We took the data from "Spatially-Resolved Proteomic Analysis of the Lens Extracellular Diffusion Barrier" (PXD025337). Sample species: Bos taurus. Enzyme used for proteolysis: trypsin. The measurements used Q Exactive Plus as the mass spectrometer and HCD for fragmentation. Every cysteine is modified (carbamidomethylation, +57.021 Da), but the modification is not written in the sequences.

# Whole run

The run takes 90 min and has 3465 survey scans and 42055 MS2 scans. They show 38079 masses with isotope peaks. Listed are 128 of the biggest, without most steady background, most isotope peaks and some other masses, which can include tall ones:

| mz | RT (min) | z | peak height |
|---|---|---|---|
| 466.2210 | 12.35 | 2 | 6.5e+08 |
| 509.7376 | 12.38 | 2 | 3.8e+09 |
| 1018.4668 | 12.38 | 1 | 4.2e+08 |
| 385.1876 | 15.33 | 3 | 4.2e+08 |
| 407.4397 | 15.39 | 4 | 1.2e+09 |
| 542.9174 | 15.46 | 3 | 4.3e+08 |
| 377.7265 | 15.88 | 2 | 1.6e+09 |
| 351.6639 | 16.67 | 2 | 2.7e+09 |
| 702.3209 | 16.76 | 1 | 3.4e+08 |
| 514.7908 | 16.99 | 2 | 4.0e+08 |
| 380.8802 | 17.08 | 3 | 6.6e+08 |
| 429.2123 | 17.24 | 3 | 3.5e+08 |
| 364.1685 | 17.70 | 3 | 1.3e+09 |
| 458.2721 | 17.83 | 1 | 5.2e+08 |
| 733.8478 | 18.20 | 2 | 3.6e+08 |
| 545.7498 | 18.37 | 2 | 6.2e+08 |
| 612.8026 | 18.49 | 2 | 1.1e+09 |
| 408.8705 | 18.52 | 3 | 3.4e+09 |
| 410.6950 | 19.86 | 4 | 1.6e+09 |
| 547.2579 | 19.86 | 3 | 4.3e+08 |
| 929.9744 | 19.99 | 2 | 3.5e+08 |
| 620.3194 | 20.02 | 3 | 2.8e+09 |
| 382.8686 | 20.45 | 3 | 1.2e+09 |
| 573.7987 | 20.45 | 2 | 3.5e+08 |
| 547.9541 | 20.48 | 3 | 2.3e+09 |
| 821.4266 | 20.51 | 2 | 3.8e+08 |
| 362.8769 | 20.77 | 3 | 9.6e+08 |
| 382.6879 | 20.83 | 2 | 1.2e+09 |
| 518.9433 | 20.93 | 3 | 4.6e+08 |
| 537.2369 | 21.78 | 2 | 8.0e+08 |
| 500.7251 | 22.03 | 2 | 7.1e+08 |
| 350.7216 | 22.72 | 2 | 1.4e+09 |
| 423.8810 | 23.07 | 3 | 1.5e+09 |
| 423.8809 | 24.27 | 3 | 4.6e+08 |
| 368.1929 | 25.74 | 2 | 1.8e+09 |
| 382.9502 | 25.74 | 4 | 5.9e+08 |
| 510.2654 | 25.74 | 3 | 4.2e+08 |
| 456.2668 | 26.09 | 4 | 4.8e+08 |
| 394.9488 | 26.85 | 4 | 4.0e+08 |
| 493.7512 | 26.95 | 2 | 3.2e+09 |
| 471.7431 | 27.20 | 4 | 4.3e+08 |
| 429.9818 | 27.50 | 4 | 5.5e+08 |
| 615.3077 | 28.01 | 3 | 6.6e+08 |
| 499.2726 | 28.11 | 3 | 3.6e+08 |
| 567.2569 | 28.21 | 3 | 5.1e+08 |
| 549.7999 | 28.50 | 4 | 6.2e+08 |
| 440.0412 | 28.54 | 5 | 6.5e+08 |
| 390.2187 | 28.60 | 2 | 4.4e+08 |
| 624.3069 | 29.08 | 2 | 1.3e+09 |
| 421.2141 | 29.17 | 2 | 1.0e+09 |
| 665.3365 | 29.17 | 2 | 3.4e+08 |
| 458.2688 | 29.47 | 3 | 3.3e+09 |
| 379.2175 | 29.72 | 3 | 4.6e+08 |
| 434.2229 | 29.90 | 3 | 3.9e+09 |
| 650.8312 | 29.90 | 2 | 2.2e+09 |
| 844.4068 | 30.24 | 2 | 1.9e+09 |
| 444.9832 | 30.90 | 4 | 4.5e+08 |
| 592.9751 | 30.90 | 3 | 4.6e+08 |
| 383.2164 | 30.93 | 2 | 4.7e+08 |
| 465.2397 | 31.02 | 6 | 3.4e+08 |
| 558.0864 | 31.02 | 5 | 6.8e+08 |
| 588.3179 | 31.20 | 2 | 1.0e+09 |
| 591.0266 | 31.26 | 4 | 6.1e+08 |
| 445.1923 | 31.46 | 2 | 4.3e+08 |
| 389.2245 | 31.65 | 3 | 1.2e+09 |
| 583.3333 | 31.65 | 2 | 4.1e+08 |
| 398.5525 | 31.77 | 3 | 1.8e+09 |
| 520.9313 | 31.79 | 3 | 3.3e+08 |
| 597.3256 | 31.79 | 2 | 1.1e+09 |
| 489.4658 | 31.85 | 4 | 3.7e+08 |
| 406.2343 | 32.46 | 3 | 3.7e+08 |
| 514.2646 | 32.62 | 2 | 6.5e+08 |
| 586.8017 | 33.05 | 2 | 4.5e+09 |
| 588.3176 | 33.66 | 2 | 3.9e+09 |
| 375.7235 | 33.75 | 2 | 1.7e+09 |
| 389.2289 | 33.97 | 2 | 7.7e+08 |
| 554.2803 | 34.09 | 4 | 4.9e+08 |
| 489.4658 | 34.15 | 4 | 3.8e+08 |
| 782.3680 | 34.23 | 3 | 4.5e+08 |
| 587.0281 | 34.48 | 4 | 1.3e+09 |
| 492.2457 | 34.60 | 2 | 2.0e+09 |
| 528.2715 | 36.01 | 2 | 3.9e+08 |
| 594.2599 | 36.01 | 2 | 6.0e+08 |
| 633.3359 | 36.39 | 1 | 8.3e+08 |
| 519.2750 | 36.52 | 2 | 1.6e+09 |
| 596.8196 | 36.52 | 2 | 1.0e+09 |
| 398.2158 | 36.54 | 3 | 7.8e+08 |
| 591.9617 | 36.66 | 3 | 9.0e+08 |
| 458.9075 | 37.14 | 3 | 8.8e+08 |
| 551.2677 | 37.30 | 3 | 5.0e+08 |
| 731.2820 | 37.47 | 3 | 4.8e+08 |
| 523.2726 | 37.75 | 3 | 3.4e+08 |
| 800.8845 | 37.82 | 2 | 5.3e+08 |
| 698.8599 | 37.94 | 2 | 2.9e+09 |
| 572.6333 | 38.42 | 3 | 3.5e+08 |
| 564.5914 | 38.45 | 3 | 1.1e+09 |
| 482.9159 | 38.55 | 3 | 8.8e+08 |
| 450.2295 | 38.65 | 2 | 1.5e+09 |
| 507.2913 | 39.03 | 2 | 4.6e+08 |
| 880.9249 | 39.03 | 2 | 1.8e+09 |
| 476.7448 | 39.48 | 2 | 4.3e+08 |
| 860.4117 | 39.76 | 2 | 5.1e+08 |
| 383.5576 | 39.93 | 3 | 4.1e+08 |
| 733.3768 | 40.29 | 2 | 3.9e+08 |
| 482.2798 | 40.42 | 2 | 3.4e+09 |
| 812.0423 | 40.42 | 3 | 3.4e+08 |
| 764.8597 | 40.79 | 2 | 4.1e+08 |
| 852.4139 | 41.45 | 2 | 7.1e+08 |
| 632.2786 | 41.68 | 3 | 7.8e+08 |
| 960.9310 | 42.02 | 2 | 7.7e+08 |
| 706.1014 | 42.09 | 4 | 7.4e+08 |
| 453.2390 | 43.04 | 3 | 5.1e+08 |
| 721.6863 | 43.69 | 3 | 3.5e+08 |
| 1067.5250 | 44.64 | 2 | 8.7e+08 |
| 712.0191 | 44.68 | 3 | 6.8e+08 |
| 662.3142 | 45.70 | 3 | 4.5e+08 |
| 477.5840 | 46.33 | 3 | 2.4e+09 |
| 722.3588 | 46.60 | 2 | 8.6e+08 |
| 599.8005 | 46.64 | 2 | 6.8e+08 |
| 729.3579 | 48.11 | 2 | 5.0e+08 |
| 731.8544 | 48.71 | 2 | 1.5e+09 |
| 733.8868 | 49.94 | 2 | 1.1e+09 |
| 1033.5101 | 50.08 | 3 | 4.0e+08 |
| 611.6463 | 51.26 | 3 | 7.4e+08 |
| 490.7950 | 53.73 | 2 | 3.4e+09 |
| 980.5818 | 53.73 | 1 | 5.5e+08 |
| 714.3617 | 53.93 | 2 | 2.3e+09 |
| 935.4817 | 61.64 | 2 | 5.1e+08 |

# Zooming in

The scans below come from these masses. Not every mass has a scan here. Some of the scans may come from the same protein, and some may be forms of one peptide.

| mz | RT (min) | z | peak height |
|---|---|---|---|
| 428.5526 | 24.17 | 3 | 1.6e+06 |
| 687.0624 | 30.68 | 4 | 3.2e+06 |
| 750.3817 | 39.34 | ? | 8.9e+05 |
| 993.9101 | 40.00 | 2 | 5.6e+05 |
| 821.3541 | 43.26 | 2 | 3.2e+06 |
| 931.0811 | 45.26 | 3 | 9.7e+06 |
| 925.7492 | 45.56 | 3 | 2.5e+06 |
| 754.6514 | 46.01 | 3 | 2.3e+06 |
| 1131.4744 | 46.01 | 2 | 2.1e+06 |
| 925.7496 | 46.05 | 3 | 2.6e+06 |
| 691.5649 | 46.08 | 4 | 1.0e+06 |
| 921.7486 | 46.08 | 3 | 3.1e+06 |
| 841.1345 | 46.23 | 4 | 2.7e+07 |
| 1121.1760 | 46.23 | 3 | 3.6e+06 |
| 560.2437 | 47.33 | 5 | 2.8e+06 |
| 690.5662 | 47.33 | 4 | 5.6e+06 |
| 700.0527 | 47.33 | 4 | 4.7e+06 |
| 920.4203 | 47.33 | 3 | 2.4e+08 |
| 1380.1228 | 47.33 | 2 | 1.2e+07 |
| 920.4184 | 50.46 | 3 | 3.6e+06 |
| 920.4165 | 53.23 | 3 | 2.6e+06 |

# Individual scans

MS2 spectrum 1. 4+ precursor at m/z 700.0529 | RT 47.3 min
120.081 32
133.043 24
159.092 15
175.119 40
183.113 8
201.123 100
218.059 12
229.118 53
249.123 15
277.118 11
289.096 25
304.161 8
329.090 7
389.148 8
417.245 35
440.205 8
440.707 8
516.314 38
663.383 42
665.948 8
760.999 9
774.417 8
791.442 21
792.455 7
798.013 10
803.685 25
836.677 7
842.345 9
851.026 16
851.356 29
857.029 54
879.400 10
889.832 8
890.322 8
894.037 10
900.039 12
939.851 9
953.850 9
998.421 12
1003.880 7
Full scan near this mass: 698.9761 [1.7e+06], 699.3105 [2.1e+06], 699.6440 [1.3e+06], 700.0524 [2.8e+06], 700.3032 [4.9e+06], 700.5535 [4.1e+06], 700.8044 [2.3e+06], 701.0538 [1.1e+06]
What it could be:
1. VECGAWVGYEHTSFCGQQFVLER and a calcium ion in place of two protons (+37.947 Da), position not fixed by the fragments 0.90
Protein: Beta-crystallin A3 (CRYBA1, P11843)
Interpreted peaks: 201.12 -> a2; 857.03 -> y21+++; 229.12 -> b2; 663.38 -> y5; 175.12 -> y1; 516.31 -> y4; 417.25 -> y3; 120.08 -> imm(F); 289.10 -> int CGA; 803.69 -> y20+++; 133.04 -> imm(C(cam)); 791.44 -> y6; 159.09 -> imm(W); 900.04 -> y22+++; 998.42 -> y16++; 218.06 -> int CG; 761.00 -> y18+++; 939.85 -> b16++; 304.16 -> y2; 665.95 -> y16+++; 774.42 -> y6-NH3; 389.15 -> b3; 1003.88 -> b17++

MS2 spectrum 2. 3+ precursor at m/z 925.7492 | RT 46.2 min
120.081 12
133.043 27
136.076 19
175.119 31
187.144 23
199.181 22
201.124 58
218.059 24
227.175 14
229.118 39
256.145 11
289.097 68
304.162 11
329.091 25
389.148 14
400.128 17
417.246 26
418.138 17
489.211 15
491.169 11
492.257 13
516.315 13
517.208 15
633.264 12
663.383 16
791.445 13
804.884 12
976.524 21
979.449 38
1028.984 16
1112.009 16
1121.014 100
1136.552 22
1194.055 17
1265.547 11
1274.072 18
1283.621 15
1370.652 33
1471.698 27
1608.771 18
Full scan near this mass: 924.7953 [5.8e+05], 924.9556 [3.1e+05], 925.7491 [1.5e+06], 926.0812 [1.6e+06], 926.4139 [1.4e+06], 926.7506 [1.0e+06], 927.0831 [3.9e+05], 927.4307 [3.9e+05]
Compared with scan 1, this peptide measures about 21.96 Da lighter. Shared peaks include scan 1's b2, b3, y1, y2, y3, y4, y5 and y6.
What it could be:
1. VECGAW[Oxidation]VGYEHTSFCGQQFVLER 0.90
Protein: Beta-crystallin A3 (CRYBA1, P11843)
Interpreted peaks: 1121.01 -> y18-H2O++; 289.10 -> int CGA; 201.12 -> a2; 229.12 -> b2; 979.45 -> y16++; 1370.65 -> y11; 175.12 -> y1; 133.04 -> imm(C(cam)); 1471.70 -> y12; 417.25 -> y3; 218.06 -> int CG; 1136.55 -> y9; 976.52 -> y8; 136.08 -> imm(Y); 1608.77 -> y13; 1274.07 -> y21++; 1194.06 -> y20++; 418.14 -> int ECGA; 663.38 -> y5; 1028.98 -> y17++; 517.21 -> b5; 489.21 -> a5; 1283.62 -> y10; 389.15 -> b3; 516.32 -> y4; 791.45 -> y6; 804.88 -> y13++; 120.08 -> imm(F); 1265.55 -> y21-NH3++; 304.16 -> y2; 491.17 -> int CGAW[Oxidation]

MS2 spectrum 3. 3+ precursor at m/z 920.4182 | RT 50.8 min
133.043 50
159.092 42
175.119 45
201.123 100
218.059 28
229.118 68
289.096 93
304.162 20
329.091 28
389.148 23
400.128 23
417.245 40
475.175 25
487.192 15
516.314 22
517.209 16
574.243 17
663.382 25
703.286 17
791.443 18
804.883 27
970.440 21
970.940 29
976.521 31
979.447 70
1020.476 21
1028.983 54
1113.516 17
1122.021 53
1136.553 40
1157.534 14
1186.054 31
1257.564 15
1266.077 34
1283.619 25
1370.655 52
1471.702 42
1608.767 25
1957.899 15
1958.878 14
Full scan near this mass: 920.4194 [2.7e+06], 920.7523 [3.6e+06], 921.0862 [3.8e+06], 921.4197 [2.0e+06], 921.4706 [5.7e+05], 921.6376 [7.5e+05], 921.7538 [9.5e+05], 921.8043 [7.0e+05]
Against scan 2, the neutral mass is about 15.99 Da lighter. Shared peaks include that scan's y9, y10, y11, y12, y13, y13++, y16++ and y17++. Shifted by that mass, divided by the ion's charge: scan 2's y20++ to 1186.05, y21++ to 1266.08.
What it could be:
1. VECGAWVGYEHTSFCGQQFVLER 0.99
Protein: Beta-crystallin A3 (CRYBA1, P11843)
Interpreted peaks: 201.12 -> a2; 289.10 -> int CGA; 979.45 -> y16++; 229.12 -> b2; 1028.98 -> y17++; 1122.02 -> y18++; 1370.66 -> y11; 133.04 -> imm(C(cam)); 175.12 -> y1; 159.09 -> imm(W); 1471.70 -> y12; 417.25 -> y3; 1136.55 -> y9; 1266.08 -> y21++; 976.52 -> y8; 1186.05 -> y20++; 970.94 -> y16-NH3++; 218.06 -> int CG; 804.88 -> y13++; 663.38 -> y5; 475.18 -> int CGAW; 1283.62 -> y10; 1608.77 -> y13; 389.15 -> b3; 516.31 -> y4; 970.44 -> y16-H2O++; 1020.48 -> y17-NH3++; 304.16 -> y2; 791.44 -> y6; 703.29 -> b6; 1113.52 -> y18-NH3++; 517.21 -> b5; 487.19 -> int GYEH; 1957.90 -> y16; 1157.53 -> y19++

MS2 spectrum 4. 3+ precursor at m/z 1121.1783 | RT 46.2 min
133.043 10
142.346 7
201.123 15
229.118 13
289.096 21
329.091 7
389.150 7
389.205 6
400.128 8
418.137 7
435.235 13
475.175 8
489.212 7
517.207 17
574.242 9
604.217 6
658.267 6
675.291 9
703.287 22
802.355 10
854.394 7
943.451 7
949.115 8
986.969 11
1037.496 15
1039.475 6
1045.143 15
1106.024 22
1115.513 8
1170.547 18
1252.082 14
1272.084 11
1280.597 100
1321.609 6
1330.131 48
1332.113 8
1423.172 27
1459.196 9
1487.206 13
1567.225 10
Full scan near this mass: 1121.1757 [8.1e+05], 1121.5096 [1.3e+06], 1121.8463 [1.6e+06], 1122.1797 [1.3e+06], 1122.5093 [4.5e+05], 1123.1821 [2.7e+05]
Relative to scan 3, this peptide measures about 602.28 Da heavier. Recurring here: that scan's b2, b3, b5 and b6. Moved by the same mass, divided by the ion's charge: scan 3's y13++ to 1106.02 (y18++ here), y16++ to 1280.60 (y21++ here), y17++ to 1330.13 (y22++ here), y18++ to 1423.17 (y23++ here), y20++ to 1487.21 (y25++ here).
What it could be:
1. VECGAWVGYEHTSFCGQQFVLERGEYPR 0.90
Protein: Beta-crystallin A3 (CRYBA1, P11843)
Interpreted peaks: 1280.60 -> y21++; 1330.13 -> y22++; 1423.17 -> y23++; 1106.02 -> y18++; 703.29 -> b6; 289.10 -> int CGA; 1170.55 -> y19++; 517.21 -> b5; 201.12 -> a2; 1037.50 -> y17++; 1045.14 -> y26+++; 1252.08 -> y20++; 435.24 -> y3; 1487.21 -> y25++; 229.12 -> b2; 986.97 -> y16++; 1272.08 -> y21-NH3++; 133.04 -> imm(C(cam)); 1567.23 -> y26++; 802.36 -> b7; 675.29 -> a6; 1115.51 -> precursor-NH3+++; 475.18 -> int CGAW; 418.14 -> int ECGA; 489.21 -> a5; 389.15 -> b3; 943.45 -> y15++; 389.21 -> y6++; 1321.61 -> y22-NH3++

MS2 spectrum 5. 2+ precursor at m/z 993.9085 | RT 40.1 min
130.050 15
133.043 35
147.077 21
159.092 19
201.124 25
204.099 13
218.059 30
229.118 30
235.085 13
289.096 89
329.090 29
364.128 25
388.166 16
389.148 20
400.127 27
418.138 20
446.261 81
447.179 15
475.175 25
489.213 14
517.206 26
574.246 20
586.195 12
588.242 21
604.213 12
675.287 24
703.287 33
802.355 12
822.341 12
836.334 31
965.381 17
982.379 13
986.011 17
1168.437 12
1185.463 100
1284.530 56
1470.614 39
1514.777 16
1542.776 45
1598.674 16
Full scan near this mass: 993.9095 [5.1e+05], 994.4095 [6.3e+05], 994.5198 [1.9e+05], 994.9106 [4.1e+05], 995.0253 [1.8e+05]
Compared with scan 3, this peptide measures about 772.43 Da lighter. Recurring here: scan 3's b2, b3, b5 and b6. Shifted by that mass: that scan's y9 to 364.13 (y3 here), y13 to 836.33 (y7 here), y16 to 1185.46 (y10 here).
What it could be:
1. VECGAWVGYEHTSFCGQ 0.99
Protein: Beta-crystallin A3 (CRYBA1, P11843)
Interpreted peaks: 1185.46 -> y10; 289.10 -> int CGA; 1284.53 -> y11; 1470.61 -> y12; 133.04 -> imm(C(cam)); 703.29 -> b6; 836.33 -> y7; 229.12 -> b2; 218.06 -> int CG; 517.21 -> b5; 201.12 -> a2; 364.13 -> y3; 475.18 -> int CGAW; 147.08 -> y1; 418.14 -> int ECGA; 389.15 -> b3; 159.09 -> imm(W); 965.38 -> y8; 1598.67 -> y14; 130.05 -> y1-NH3; 489.21 -> a5; 204.10 -> y2; 802.36 -> b7; 1168.44 -> y10-NH3

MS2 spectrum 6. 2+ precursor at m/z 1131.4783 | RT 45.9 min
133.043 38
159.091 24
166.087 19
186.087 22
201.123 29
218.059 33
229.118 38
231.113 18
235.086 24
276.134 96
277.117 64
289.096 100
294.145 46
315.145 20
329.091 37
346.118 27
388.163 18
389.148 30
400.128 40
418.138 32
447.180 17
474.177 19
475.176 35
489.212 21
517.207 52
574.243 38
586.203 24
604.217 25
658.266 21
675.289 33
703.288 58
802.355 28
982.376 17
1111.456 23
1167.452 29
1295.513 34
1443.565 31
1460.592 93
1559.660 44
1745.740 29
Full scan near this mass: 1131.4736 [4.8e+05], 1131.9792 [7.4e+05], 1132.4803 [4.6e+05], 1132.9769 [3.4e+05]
Relative to scan 5, the neutral mass is about 275.14 Da heavier. Shared peaks include that scan's b2, b3, b5, b6 and b7. Shifted by that mass: scan 5's y7 to 1111.46 (y9 here), y10 to 1460.59 (y12 here), y11 to 1559.66 (y13 here), y12 to 1745.74 (y14 here).
What it could be:
1. VECGAWVGYEHTSFCGQQF 0.90
Protein: Beta-crystallin A3 (CRYBA1, P11843)
Interpreted peaks: 289.10 -> int CGA; 276.13 -> y2-H2O; 1460.59 -> y12; 277.12 -> y2-NH3; 703.29 -> b6; 517.21 -> b5; 294.15 -> y2; 1559.66 -> y13; 133.04 -> imm(C(cam)); 229.12 -> b2; 475.18 -> int CGAW; 675.29 -> a6; 218.06 -> int CG; 418.14 -> int ECGA; 1443.57 -> y12-NH3; 389.15 -> b3; 1745.74 -> y14; 201.12 -> a2; 802.36 -> b7; 346.12 -> int CGQ; 159.09 -> imm(W); 1111.46 -> y9; 186.09 -> int GQ; 489.21 -> a5; 315.15 -> int GAW; 166.09 -> y1; 474.18 -> int CGQQ

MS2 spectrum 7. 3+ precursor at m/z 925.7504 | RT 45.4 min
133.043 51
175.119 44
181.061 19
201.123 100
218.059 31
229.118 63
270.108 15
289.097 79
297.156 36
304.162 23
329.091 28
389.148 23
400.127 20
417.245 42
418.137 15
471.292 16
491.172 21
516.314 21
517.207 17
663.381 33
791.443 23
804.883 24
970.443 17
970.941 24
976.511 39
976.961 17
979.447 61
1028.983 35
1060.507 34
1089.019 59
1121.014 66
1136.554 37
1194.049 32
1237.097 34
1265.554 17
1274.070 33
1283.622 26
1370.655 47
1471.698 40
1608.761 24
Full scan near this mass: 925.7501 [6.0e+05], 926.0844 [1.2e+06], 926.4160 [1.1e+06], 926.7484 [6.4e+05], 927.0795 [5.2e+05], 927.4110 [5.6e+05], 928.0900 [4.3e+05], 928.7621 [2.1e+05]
The same precursor as scan 2. Shared peaks include that scan's y11, y12, y13, y13++, y16++, y17++, y20++ and y21++.
What it could be:
1. VECGAW[Oxidation]VGYEHTSFCGQQFVLER 0.90
Protein: Beta-crystallin A3 (CRYBA1, P11843)
Interpreted peaks: 201.12 -> a2; 289.10 -> int CGA; 1121.01 -> y18-H2O++; 229.12 -> b2; 979.45 -> y16++; 133.04 -> imm(C(cam)); 1370.66 -> y11; 175.12 -> y1; 417.25 -> y3; 1471.70 -> y12; 1136.55 -> y9; 1028.98 -> y17++; 663.38 -> y5; 1274.07 -> y21++; 1194.05 -> y20++; 218.06 -> int CG; 1283.62 -> y10; 804.88 -> y13++; 1608.76 -> y13; 970.94 -> y16-NH3++; 791.44 -> y6; 389.15 -> b3; 304.16 -> y2; 491.17 -> int CGAW[Oxidation]; 516.31 -> y4; 970.44 -> y16-H2O++; 1265.55 -> y21-NH3++; 517.21 -> b5; 418.14 -> int ECGA

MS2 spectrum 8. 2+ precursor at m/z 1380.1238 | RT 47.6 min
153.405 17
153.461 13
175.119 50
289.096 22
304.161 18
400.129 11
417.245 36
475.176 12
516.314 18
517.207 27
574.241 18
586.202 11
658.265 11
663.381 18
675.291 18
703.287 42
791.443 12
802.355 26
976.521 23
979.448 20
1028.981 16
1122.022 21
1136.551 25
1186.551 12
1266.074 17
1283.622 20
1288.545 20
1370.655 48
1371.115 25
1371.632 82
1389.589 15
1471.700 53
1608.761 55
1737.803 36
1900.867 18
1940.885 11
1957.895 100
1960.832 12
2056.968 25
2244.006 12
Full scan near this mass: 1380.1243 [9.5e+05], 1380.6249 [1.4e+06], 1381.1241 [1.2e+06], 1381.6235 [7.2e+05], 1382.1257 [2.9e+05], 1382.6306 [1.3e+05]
The same neutral mass as scan 3, at another charge, but 3 min earlier. Shared peaks include that scan's y11, y12, y13, y16, y16++, y17++, y18++ and y21++.
What it could be:
1. VECGAWVGYEHTSFCGQQFVLER 0.99
Protein: Beta-crystallin A3 (CRYBA1, P11843)
Interpreted peaks: 1957.90 -> y16; 1608.76 -> y13; 1471.70 -> y12; 175.12 -> y1; 1370.66 -> y11; 703.29 -> b6; 1737.80 -> y14; 417.25 -> y3; 517.21 -> b5; 802.36 -> b7; 1136.55 -> y9; 1371.12 -> precursor-H2O++; 2056.97 -> y17; 976.52 -> y8; 289.10 -> int CGA; 1122.02 -> y18++; 1283.62 -> y10; 1288.55 -> b11; 979.45 -> y16++; 304.16 -> y2; 1900.87 -> y15; 663.38 -> y5; 675.29 -> a6; 516.31 -> y4; 1266.07 -> y21++; 1028.98 -> y17++; 1389.59 -> b12; 475.18 -> int CGAW; 791.44 -> y6

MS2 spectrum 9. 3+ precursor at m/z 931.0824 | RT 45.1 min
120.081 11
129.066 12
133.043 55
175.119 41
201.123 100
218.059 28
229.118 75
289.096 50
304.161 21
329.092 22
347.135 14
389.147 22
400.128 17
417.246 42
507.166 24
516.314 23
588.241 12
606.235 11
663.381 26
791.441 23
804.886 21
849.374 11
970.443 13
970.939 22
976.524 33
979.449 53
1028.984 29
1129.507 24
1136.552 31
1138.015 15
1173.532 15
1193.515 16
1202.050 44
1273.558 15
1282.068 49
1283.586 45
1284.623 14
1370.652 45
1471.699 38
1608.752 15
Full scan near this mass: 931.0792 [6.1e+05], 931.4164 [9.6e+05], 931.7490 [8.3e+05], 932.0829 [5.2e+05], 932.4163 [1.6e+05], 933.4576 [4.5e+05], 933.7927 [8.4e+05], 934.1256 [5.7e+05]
Compared with scan 8, this peptide measures about 31.99 Da heavier. Recurring here: that scan's y6, y8, y9, y11, y12, y13, y16++ and y17++. Shifted by that mass, divided by the ion's charge: that scan's y18++ to 1138.02, y21++ to 1282.07.
What it could be:
1. VECGAW[Dioxidation]VGYEHTSFCGQQFVLER 0.90
Protein: Beta-crystallin A3 (CRYBA1, P11843)
Interpreted peaks: 201.12 -> a2; 229.12 -> b2; 133.04 -> imm(C(cam)); 979.45 -> y16++; 289.10 -> int CGA; 1282.07 -> y21++; 1370.65 -> y11; 1202.05 -> y20++; 417.25 -> y3; 175.12 -> y1; 1471.70 -> y12; 976.52 -> y8; 1136.55 -> y9; 1028.98 -> y17++; 218.06 -> int CG; 663.38 -> y5; 507.17 -> int CGAW[Dioxidation]; 1129.51 -> y18-NH3++; 516.31 -> y4; 791.44 -> y6; 389.15 -> b3; 970.94 -> y16-NH3++; 304.16 -> y2; 804.89 -> y13++; 1273.56 -> y21-NH3++; 1138.02 -> y18++; 1173.53 -> y19++; 1608.75 -> y13; 347.14 -> int GAW[Dioxidation]; 970.44 -> y16-H2O++; 129.07 -> int GA; 120.08 -> imm(F)

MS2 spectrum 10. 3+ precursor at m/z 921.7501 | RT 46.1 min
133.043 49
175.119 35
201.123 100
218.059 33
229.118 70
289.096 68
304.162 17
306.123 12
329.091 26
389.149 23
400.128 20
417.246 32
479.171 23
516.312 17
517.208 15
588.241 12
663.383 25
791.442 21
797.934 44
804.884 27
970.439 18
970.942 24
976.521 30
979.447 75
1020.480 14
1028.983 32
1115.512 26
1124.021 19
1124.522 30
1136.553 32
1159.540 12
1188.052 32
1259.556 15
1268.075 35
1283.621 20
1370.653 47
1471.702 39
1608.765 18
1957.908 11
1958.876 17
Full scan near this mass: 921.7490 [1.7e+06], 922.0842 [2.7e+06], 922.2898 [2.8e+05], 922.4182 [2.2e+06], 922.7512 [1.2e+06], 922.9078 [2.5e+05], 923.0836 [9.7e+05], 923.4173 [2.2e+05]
Compared with scan 8, this peptide measures about 4.00 Da heavier. Shared peaks include scan 8's y8, y9, y10, y11, y12, y13, y16++ and y17++. Shifted by that mass, divided by the ion's charge: that scan's y18++ to 1124.02, y21++ to 1268.08.
What it could be:
1. VECGAW[Trp->Kynurenin]VGYEHTSFCGQQFVLER 0.90
Protein: Beta-crystallin A3 (CRYBA1, P11843)
Interpreted peaks: 201.12 -> a2; 979.45 -> y16++; 229.12 -> b2; 289.10 -> int CGA; 133.04 -> imm(C(cam)); 1370.65 -> y11; 1471.70 -> y12; 175.12 -> y1; 1268.08 -> y21++; 218.06 -> int CG; 1188.05 -> y20++; 1136.55 -> y9; 417.25 -> y3; 1028.98 -> y17++; 1124.52 -> y18++ iso1; 976.52 -> y8; 804.88 -> y13++; 1115.51 -> y18-NH3++; 663.38 -> y5; 970.94 -> y16-NH3++; 389.15 -> b3; 479.17 -> int CGAW[Trp->Kynurenin]; 791.44 -> y6; 1283.62 -> y10; 1124.02 -> y18++; 1608.77 -> y13; 970.44 -> y16-H2O++; 304.16 -> y2; 516.31 -> y4; 517.21 -> b5; 1259.56 -> y21-NH3++; 1159.54 -> y19++

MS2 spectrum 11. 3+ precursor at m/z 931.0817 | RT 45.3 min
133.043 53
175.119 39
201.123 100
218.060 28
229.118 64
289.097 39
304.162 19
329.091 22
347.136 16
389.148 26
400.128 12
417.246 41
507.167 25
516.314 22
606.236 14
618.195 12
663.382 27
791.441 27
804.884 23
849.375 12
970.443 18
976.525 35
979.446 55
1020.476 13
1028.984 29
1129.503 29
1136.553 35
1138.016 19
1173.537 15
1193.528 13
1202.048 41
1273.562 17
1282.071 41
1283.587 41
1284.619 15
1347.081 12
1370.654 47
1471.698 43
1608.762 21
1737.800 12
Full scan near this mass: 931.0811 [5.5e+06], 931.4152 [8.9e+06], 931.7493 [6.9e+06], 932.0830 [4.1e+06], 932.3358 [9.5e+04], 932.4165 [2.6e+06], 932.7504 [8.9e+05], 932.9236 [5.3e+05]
The same precursor as scan 9 and at about the same time. Recurring here: scan 9's y13, y13++, y16++, y17++, y18++, y19++, y20++ and y21++.
What it could be:
1. VECGAW[Dioxidation]VGYEHTSFCGQQFVLER 0.90
Protein: Beta-crystallin A3 (CRYBA1, P11843)
Interpreted peaks: 201.12 -> a2; 229.12 -> b2; 979.45 -> y16++; 133.04 -> imm(C(cam)); 1370.65 -> y11; 1471.70 -> y12; 417.25 -> y3; 1202.05 -> y20++; 1282.07 -> y21++; 175.12 -> y1; 289.10 -> int CGA; 1136.55 -> y9; 976.53 -> y8; 1028.98 -> y17++; 1129.50 -> y18-NH3++; 218.06 -> int CG; 663.38 -> y5; 791.44 -> y6; 389.15 -> b3; 507.17 -> int CGAW[Dioxidation]; 804.88 -> y13++; 516.31 -> y4; 1608.76 -> y13; 1138.02 -> y18++; 304.16 -> y2; 970.44 -> y16-H2O++; 347.14 -> int GAW[Dioxidation]; 1173.54 -> y19++; 1193.53 -> y20-NH3++; 1020.48 -> y17-NH3++; 1737.80 -> y14

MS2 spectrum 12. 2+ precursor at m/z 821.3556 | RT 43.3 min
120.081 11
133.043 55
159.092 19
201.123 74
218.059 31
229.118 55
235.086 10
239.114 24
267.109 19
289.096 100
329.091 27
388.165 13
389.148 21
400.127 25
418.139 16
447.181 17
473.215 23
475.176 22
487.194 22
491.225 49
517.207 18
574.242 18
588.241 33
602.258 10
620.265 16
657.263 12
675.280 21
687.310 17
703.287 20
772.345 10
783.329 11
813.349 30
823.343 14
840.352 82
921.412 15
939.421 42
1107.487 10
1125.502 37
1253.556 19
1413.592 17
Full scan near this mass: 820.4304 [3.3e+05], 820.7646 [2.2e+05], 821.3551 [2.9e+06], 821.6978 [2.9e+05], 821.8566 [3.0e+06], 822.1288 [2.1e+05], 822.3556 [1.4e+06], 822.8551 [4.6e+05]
Against scan 5, the neutral mass is about 345.11 Da lighter. Recurring here: that scan's b2, b3, b5 and b6. Moved by the same mass: that scan's y7 to 491.23 (y4 here), y8 to 620.27 (y5 here), y10 to 840.35 (y7 here), y11 to 939.42 (y8 here), y12 to 1125.50 (y9 here).
What it could be:
1. VECGAWVGYEHTSF 0.99
Protein: Beta-crystallin A3 (CRYBA1, P11843)
Interpreted peaks: 289.10 -> int CGA; 840.35 -> y7; 201.12 -> a2; 229.12 -> b2; 133.04 -> imm(C(cam)); 491.23 -> y4; 939.42 -> y8; 1125.50 -> y9; 218.06 -> int CG; 239.11 -> int HT; 473.22 -> y4-H2O; 475.18 -> int CGAW; 487.19 -> int GYEH; 389.15 -> b3; 703.29 -> b6; 159.09 -> imm(W); 1253.56 -> y11; 267.11 -> int EH; 517.21 -> b5; 1413.59 -> y12; 620.27 -> y5; 418.14 -> int ECGA; 921.41 -> y8-H2O; 783.33 -> y6; 120.08 -> imm(F); 602.26 -> y5-H2O; 1107.49 -> y9-H2O

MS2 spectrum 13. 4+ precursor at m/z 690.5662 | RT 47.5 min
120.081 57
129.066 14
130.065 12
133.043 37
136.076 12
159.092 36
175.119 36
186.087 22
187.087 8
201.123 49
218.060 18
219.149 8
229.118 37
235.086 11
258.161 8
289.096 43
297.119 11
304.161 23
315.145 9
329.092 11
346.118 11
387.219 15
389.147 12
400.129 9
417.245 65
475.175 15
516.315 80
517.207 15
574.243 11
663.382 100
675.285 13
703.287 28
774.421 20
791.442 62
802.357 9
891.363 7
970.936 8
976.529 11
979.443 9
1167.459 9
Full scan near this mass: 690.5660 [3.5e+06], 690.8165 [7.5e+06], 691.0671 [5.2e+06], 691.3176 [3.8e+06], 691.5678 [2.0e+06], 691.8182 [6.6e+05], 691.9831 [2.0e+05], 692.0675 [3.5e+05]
Same neutral mass as scan 8, in a different charge state and at about the same time. The peaks in common include that scan's y1, y2, y3, y4, y5, y6, y8 and y16++.
What it could be:
1. VECGAWVGYEHTSFCGQQFVLER 0.99
Protein: Beta-crystallin A3 (CRYBA1, P11843)
Interpreted peaks: 663.38 -> y5; 516.32 -> y4; 417.25 -> y3; 791.44 -> y6; 120.08 -> imm(F); 201.12 -> a2; 289.10 -> int CGA; 229.12 -> b2; 133.04 -> imm(C(cam)); 159.09 -> imm(W); 175.12 -> y1; 703.29 -> b6; 304.16 -> y2; 186.09 -> int GQ; 774.42 -> y6-NH3; 218.06 -> int CG; 387.22 -> y6-H2O++; 475.18 -> int CGAW; 517.21 -> b5; 129.07 -> int GA; 136.08 -> imm(Y); 389.15 -> b3; 346.12 -> int CGQ; 976.53 -> y8; 315.15 -> int GAW; 979.44 -> y16++; 802.36 -> b7; 970.94 -> y16-NH3++

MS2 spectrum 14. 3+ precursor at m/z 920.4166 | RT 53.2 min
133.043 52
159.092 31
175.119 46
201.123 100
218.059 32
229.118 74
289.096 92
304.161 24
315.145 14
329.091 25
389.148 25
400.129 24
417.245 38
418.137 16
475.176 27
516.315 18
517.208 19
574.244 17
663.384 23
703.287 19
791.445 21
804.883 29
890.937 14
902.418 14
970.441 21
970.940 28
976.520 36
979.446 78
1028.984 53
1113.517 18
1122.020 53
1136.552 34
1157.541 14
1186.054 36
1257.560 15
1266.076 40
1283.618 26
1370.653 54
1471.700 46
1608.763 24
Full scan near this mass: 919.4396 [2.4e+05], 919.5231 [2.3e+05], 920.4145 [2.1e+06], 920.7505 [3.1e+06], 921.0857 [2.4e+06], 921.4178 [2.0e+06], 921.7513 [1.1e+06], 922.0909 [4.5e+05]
The same precursor as scan 3, but 2 min later. Shared peaks include scan 3's y13, y13++, y16++, y17++, y18++, y19++, y20++ and y21++.
What it could be:
1. VECGAWVGYEHTSFCGQQFVLER 0.99
Protein: Beta-crystallin A3 (CRYBA1, P11843)
Interpreted peaks: 201.12 -> a2; 289.10 -> int CGA; 979.45 -> y16++; 229.12 -> b2; 1370.65 -> y11; 1122.02 -> y18++; 1028.98 -> y17++; 133.04 -> imm(C(cam)); 175.12 -> y1; 1471.70 -> y12; 1266.08 -> y21++; 417.25 -> y3; 1186.05 -> y20++; 976.52 -> y8; 1136.55 -> y9; 218.06 -> int CG; 159.09 -> imm(W); 804.88 -> y13++; 970.94 -> y16-NH3++; 475.18 -> int CGAW; 1283.62 -> y10; 389.15 -> b3; 304.16 -> y2; 1608.76 -> y13; 663.38 -> y5; 970.44 -> y16-H2O++; 791.45 -> y6; 517.21 -> b5; 703.29 -> b6; 1113.52 -> y18-NH3++; 516.32 -> y4; 418.14 -> int ECGA; 1257.56 -> y21-NH3++; 315.15 -> int GAW; 1157.54 -> y19++

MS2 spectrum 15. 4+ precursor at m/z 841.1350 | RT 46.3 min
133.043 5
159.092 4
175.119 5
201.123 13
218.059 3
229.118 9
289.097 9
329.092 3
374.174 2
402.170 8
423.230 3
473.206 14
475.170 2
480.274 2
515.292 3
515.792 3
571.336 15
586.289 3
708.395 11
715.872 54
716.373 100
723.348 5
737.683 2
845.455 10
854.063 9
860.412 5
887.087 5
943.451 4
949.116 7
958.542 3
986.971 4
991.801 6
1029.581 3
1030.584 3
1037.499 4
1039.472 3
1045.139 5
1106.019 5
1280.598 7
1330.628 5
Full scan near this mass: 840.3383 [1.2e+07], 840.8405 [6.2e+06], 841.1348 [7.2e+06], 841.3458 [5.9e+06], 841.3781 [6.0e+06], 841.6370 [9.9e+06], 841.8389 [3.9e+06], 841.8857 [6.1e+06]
The same neutral mass as scan 4, at another charge and at about the same time. Shared peaks include that scan's b2, y15++, y16++, y17++, y18++, y21++ and y26+++.
What it could be:
1. VECGAWVGYEHTSFCGQQFVLERGEYPR 0.90
Protein: Beta-crystallin A3 (CRYBA1, P11843)
Interpreted peaks: 201.12 -> a2; 229.12 -> b2; 289.10 -> int CGA; 854.06 -> y21+++; 949.12 -> y23+++; 1280.60 -> y21++; 991.80 -> y25+++; 133.04 -> imm(C(cam)); 175.12 -> y1; 1106.02 -> y18++; 1045.14 -> y26+++; 887.09 -> y22+++; 1037.50 -> y17++; 986.97 -> y16++; 159.09 -> imm(W); 943.45 -> y15++; 737.68 -> y18+++

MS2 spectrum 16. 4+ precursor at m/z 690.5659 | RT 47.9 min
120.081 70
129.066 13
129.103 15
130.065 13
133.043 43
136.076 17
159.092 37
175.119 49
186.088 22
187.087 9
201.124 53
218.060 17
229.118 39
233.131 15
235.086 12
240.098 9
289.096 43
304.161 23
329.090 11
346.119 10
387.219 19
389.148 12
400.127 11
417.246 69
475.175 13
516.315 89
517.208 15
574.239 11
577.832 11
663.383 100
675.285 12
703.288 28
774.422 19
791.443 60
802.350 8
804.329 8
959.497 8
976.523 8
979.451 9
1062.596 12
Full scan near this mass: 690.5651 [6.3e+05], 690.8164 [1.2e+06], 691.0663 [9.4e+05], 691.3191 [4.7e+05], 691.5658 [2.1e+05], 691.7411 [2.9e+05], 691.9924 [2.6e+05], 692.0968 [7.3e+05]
The same precursor as scan 13 and at about the same time. Shared peaks include that scan's y1, y2, y3, y4, y5, y6, y8 and y16++.
What it could be:
1. VECGAWVGYEHTSFCGQQFVLER 0.99
Protein: Beta-crystallin A3 (CRYBA1, P11843)
Interpreted peaks: 663.38 -> y5; 516.32 -> y4; 120.08 -> imm(F); 417.25 -> y3; 791.44 -> y6; 201.12 -> a2; 175.12 -> y1; 289.10 -> int CGA; 133.04 -> imm(C(cam)); 229.12 -> b2; 159.09 -> imm(W); 703.29 -> b6; 304.16 -> y2; 186.09 -> int GQ; 774.42 -> y6-NH3; 387.22 -> y6-H2O++; 218.06 -> int CG; 136.08 -> imm(Y); 517.21 -> b5; 475.18 -> int CGAW; 129.07 -> int GA; 389.15 -> b3; 346.12 -> int CGQ; 979.45 -> y16++; 976.52 -> y8; 802.35 -> b7; 959.50 -> y8-NH3

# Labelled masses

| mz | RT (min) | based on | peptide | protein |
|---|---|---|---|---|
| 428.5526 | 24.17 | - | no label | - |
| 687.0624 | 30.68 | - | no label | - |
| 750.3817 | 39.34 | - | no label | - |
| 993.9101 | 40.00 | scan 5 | VECGAWVGYEHTSFCGQ | CRYBA1 |
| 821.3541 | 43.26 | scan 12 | VECGAWVGYEHTSF | CRYBA1 |
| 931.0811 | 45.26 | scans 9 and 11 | VECGAW[Dioxidation]VGYEHTSFCGQQFVLER | CRYBA1 |
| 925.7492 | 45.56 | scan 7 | VECGAW[Oxidation]VGYEHTSFCGQQFVLER | CRYBA1 |
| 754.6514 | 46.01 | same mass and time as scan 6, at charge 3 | VECGAWVGYEHTSFCGQQF | CRYBA1 |
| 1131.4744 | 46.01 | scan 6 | VECGAWVGYEHTSFCGQQF | CRYBA1 |
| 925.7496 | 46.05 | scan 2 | VECGAW[Oxidation]VGYEHTSFCGQQFVLER | CRYBA1 |
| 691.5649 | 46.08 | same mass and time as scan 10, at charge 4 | VECGAW[Trp->Kynurenin]VGYEHTSFCGQQFVLER | CRYBA1 |
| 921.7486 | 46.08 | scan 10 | VECGAW[Trp->Kynurenin]VGYEHTSFCGQQFVLER | CRYBA1 |
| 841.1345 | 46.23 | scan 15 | VECGAWVGYEHTSFCGQQFVLERGEYPR | CRYBA1 |
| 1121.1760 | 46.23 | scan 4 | VECGAWVGYEHTSFCGQQFVLERGEYPR | CRYBA1 |
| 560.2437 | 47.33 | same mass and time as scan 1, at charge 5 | VECGAWVGYEHTSFCGQQFVLER + a calcium ion in place of two protons (+37.947 Da) (site open) | CRYBA1 |
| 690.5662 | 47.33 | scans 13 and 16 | VECGAWVGYEHTSFCGQQFVLER | CRYBA1 |
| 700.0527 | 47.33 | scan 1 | VECGAWVGYEHTSFCGQQFVLER, carrying a calcium ion in place of two protons (+37.947 Da) at an undetermined site | CRYBA1 |
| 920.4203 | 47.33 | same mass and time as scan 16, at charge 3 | VECGAWVGYEHTSFCGQQFVLER | CRYBA1 |
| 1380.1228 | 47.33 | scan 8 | VECGAWVGYEHTSFCGQQFVLER | CRYBA1 |
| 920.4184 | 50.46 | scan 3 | VECGAWVGYEHTSFCGQQFVLER | CRYBA1 |
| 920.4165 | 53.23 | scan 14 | VECGAWVGYEHTSFCGQQFVLER | CRYBA1 |

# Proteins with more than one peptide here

- Scans 1, 2, 3, 4, 5, 6, 7, 8, 9, 10, 11, 12, 13, 14, 15 and 16: 5 peptides of Beta-crystallin A3 (CRYBA1, P11843). These scans cover residues 68-95 of its 215 residues.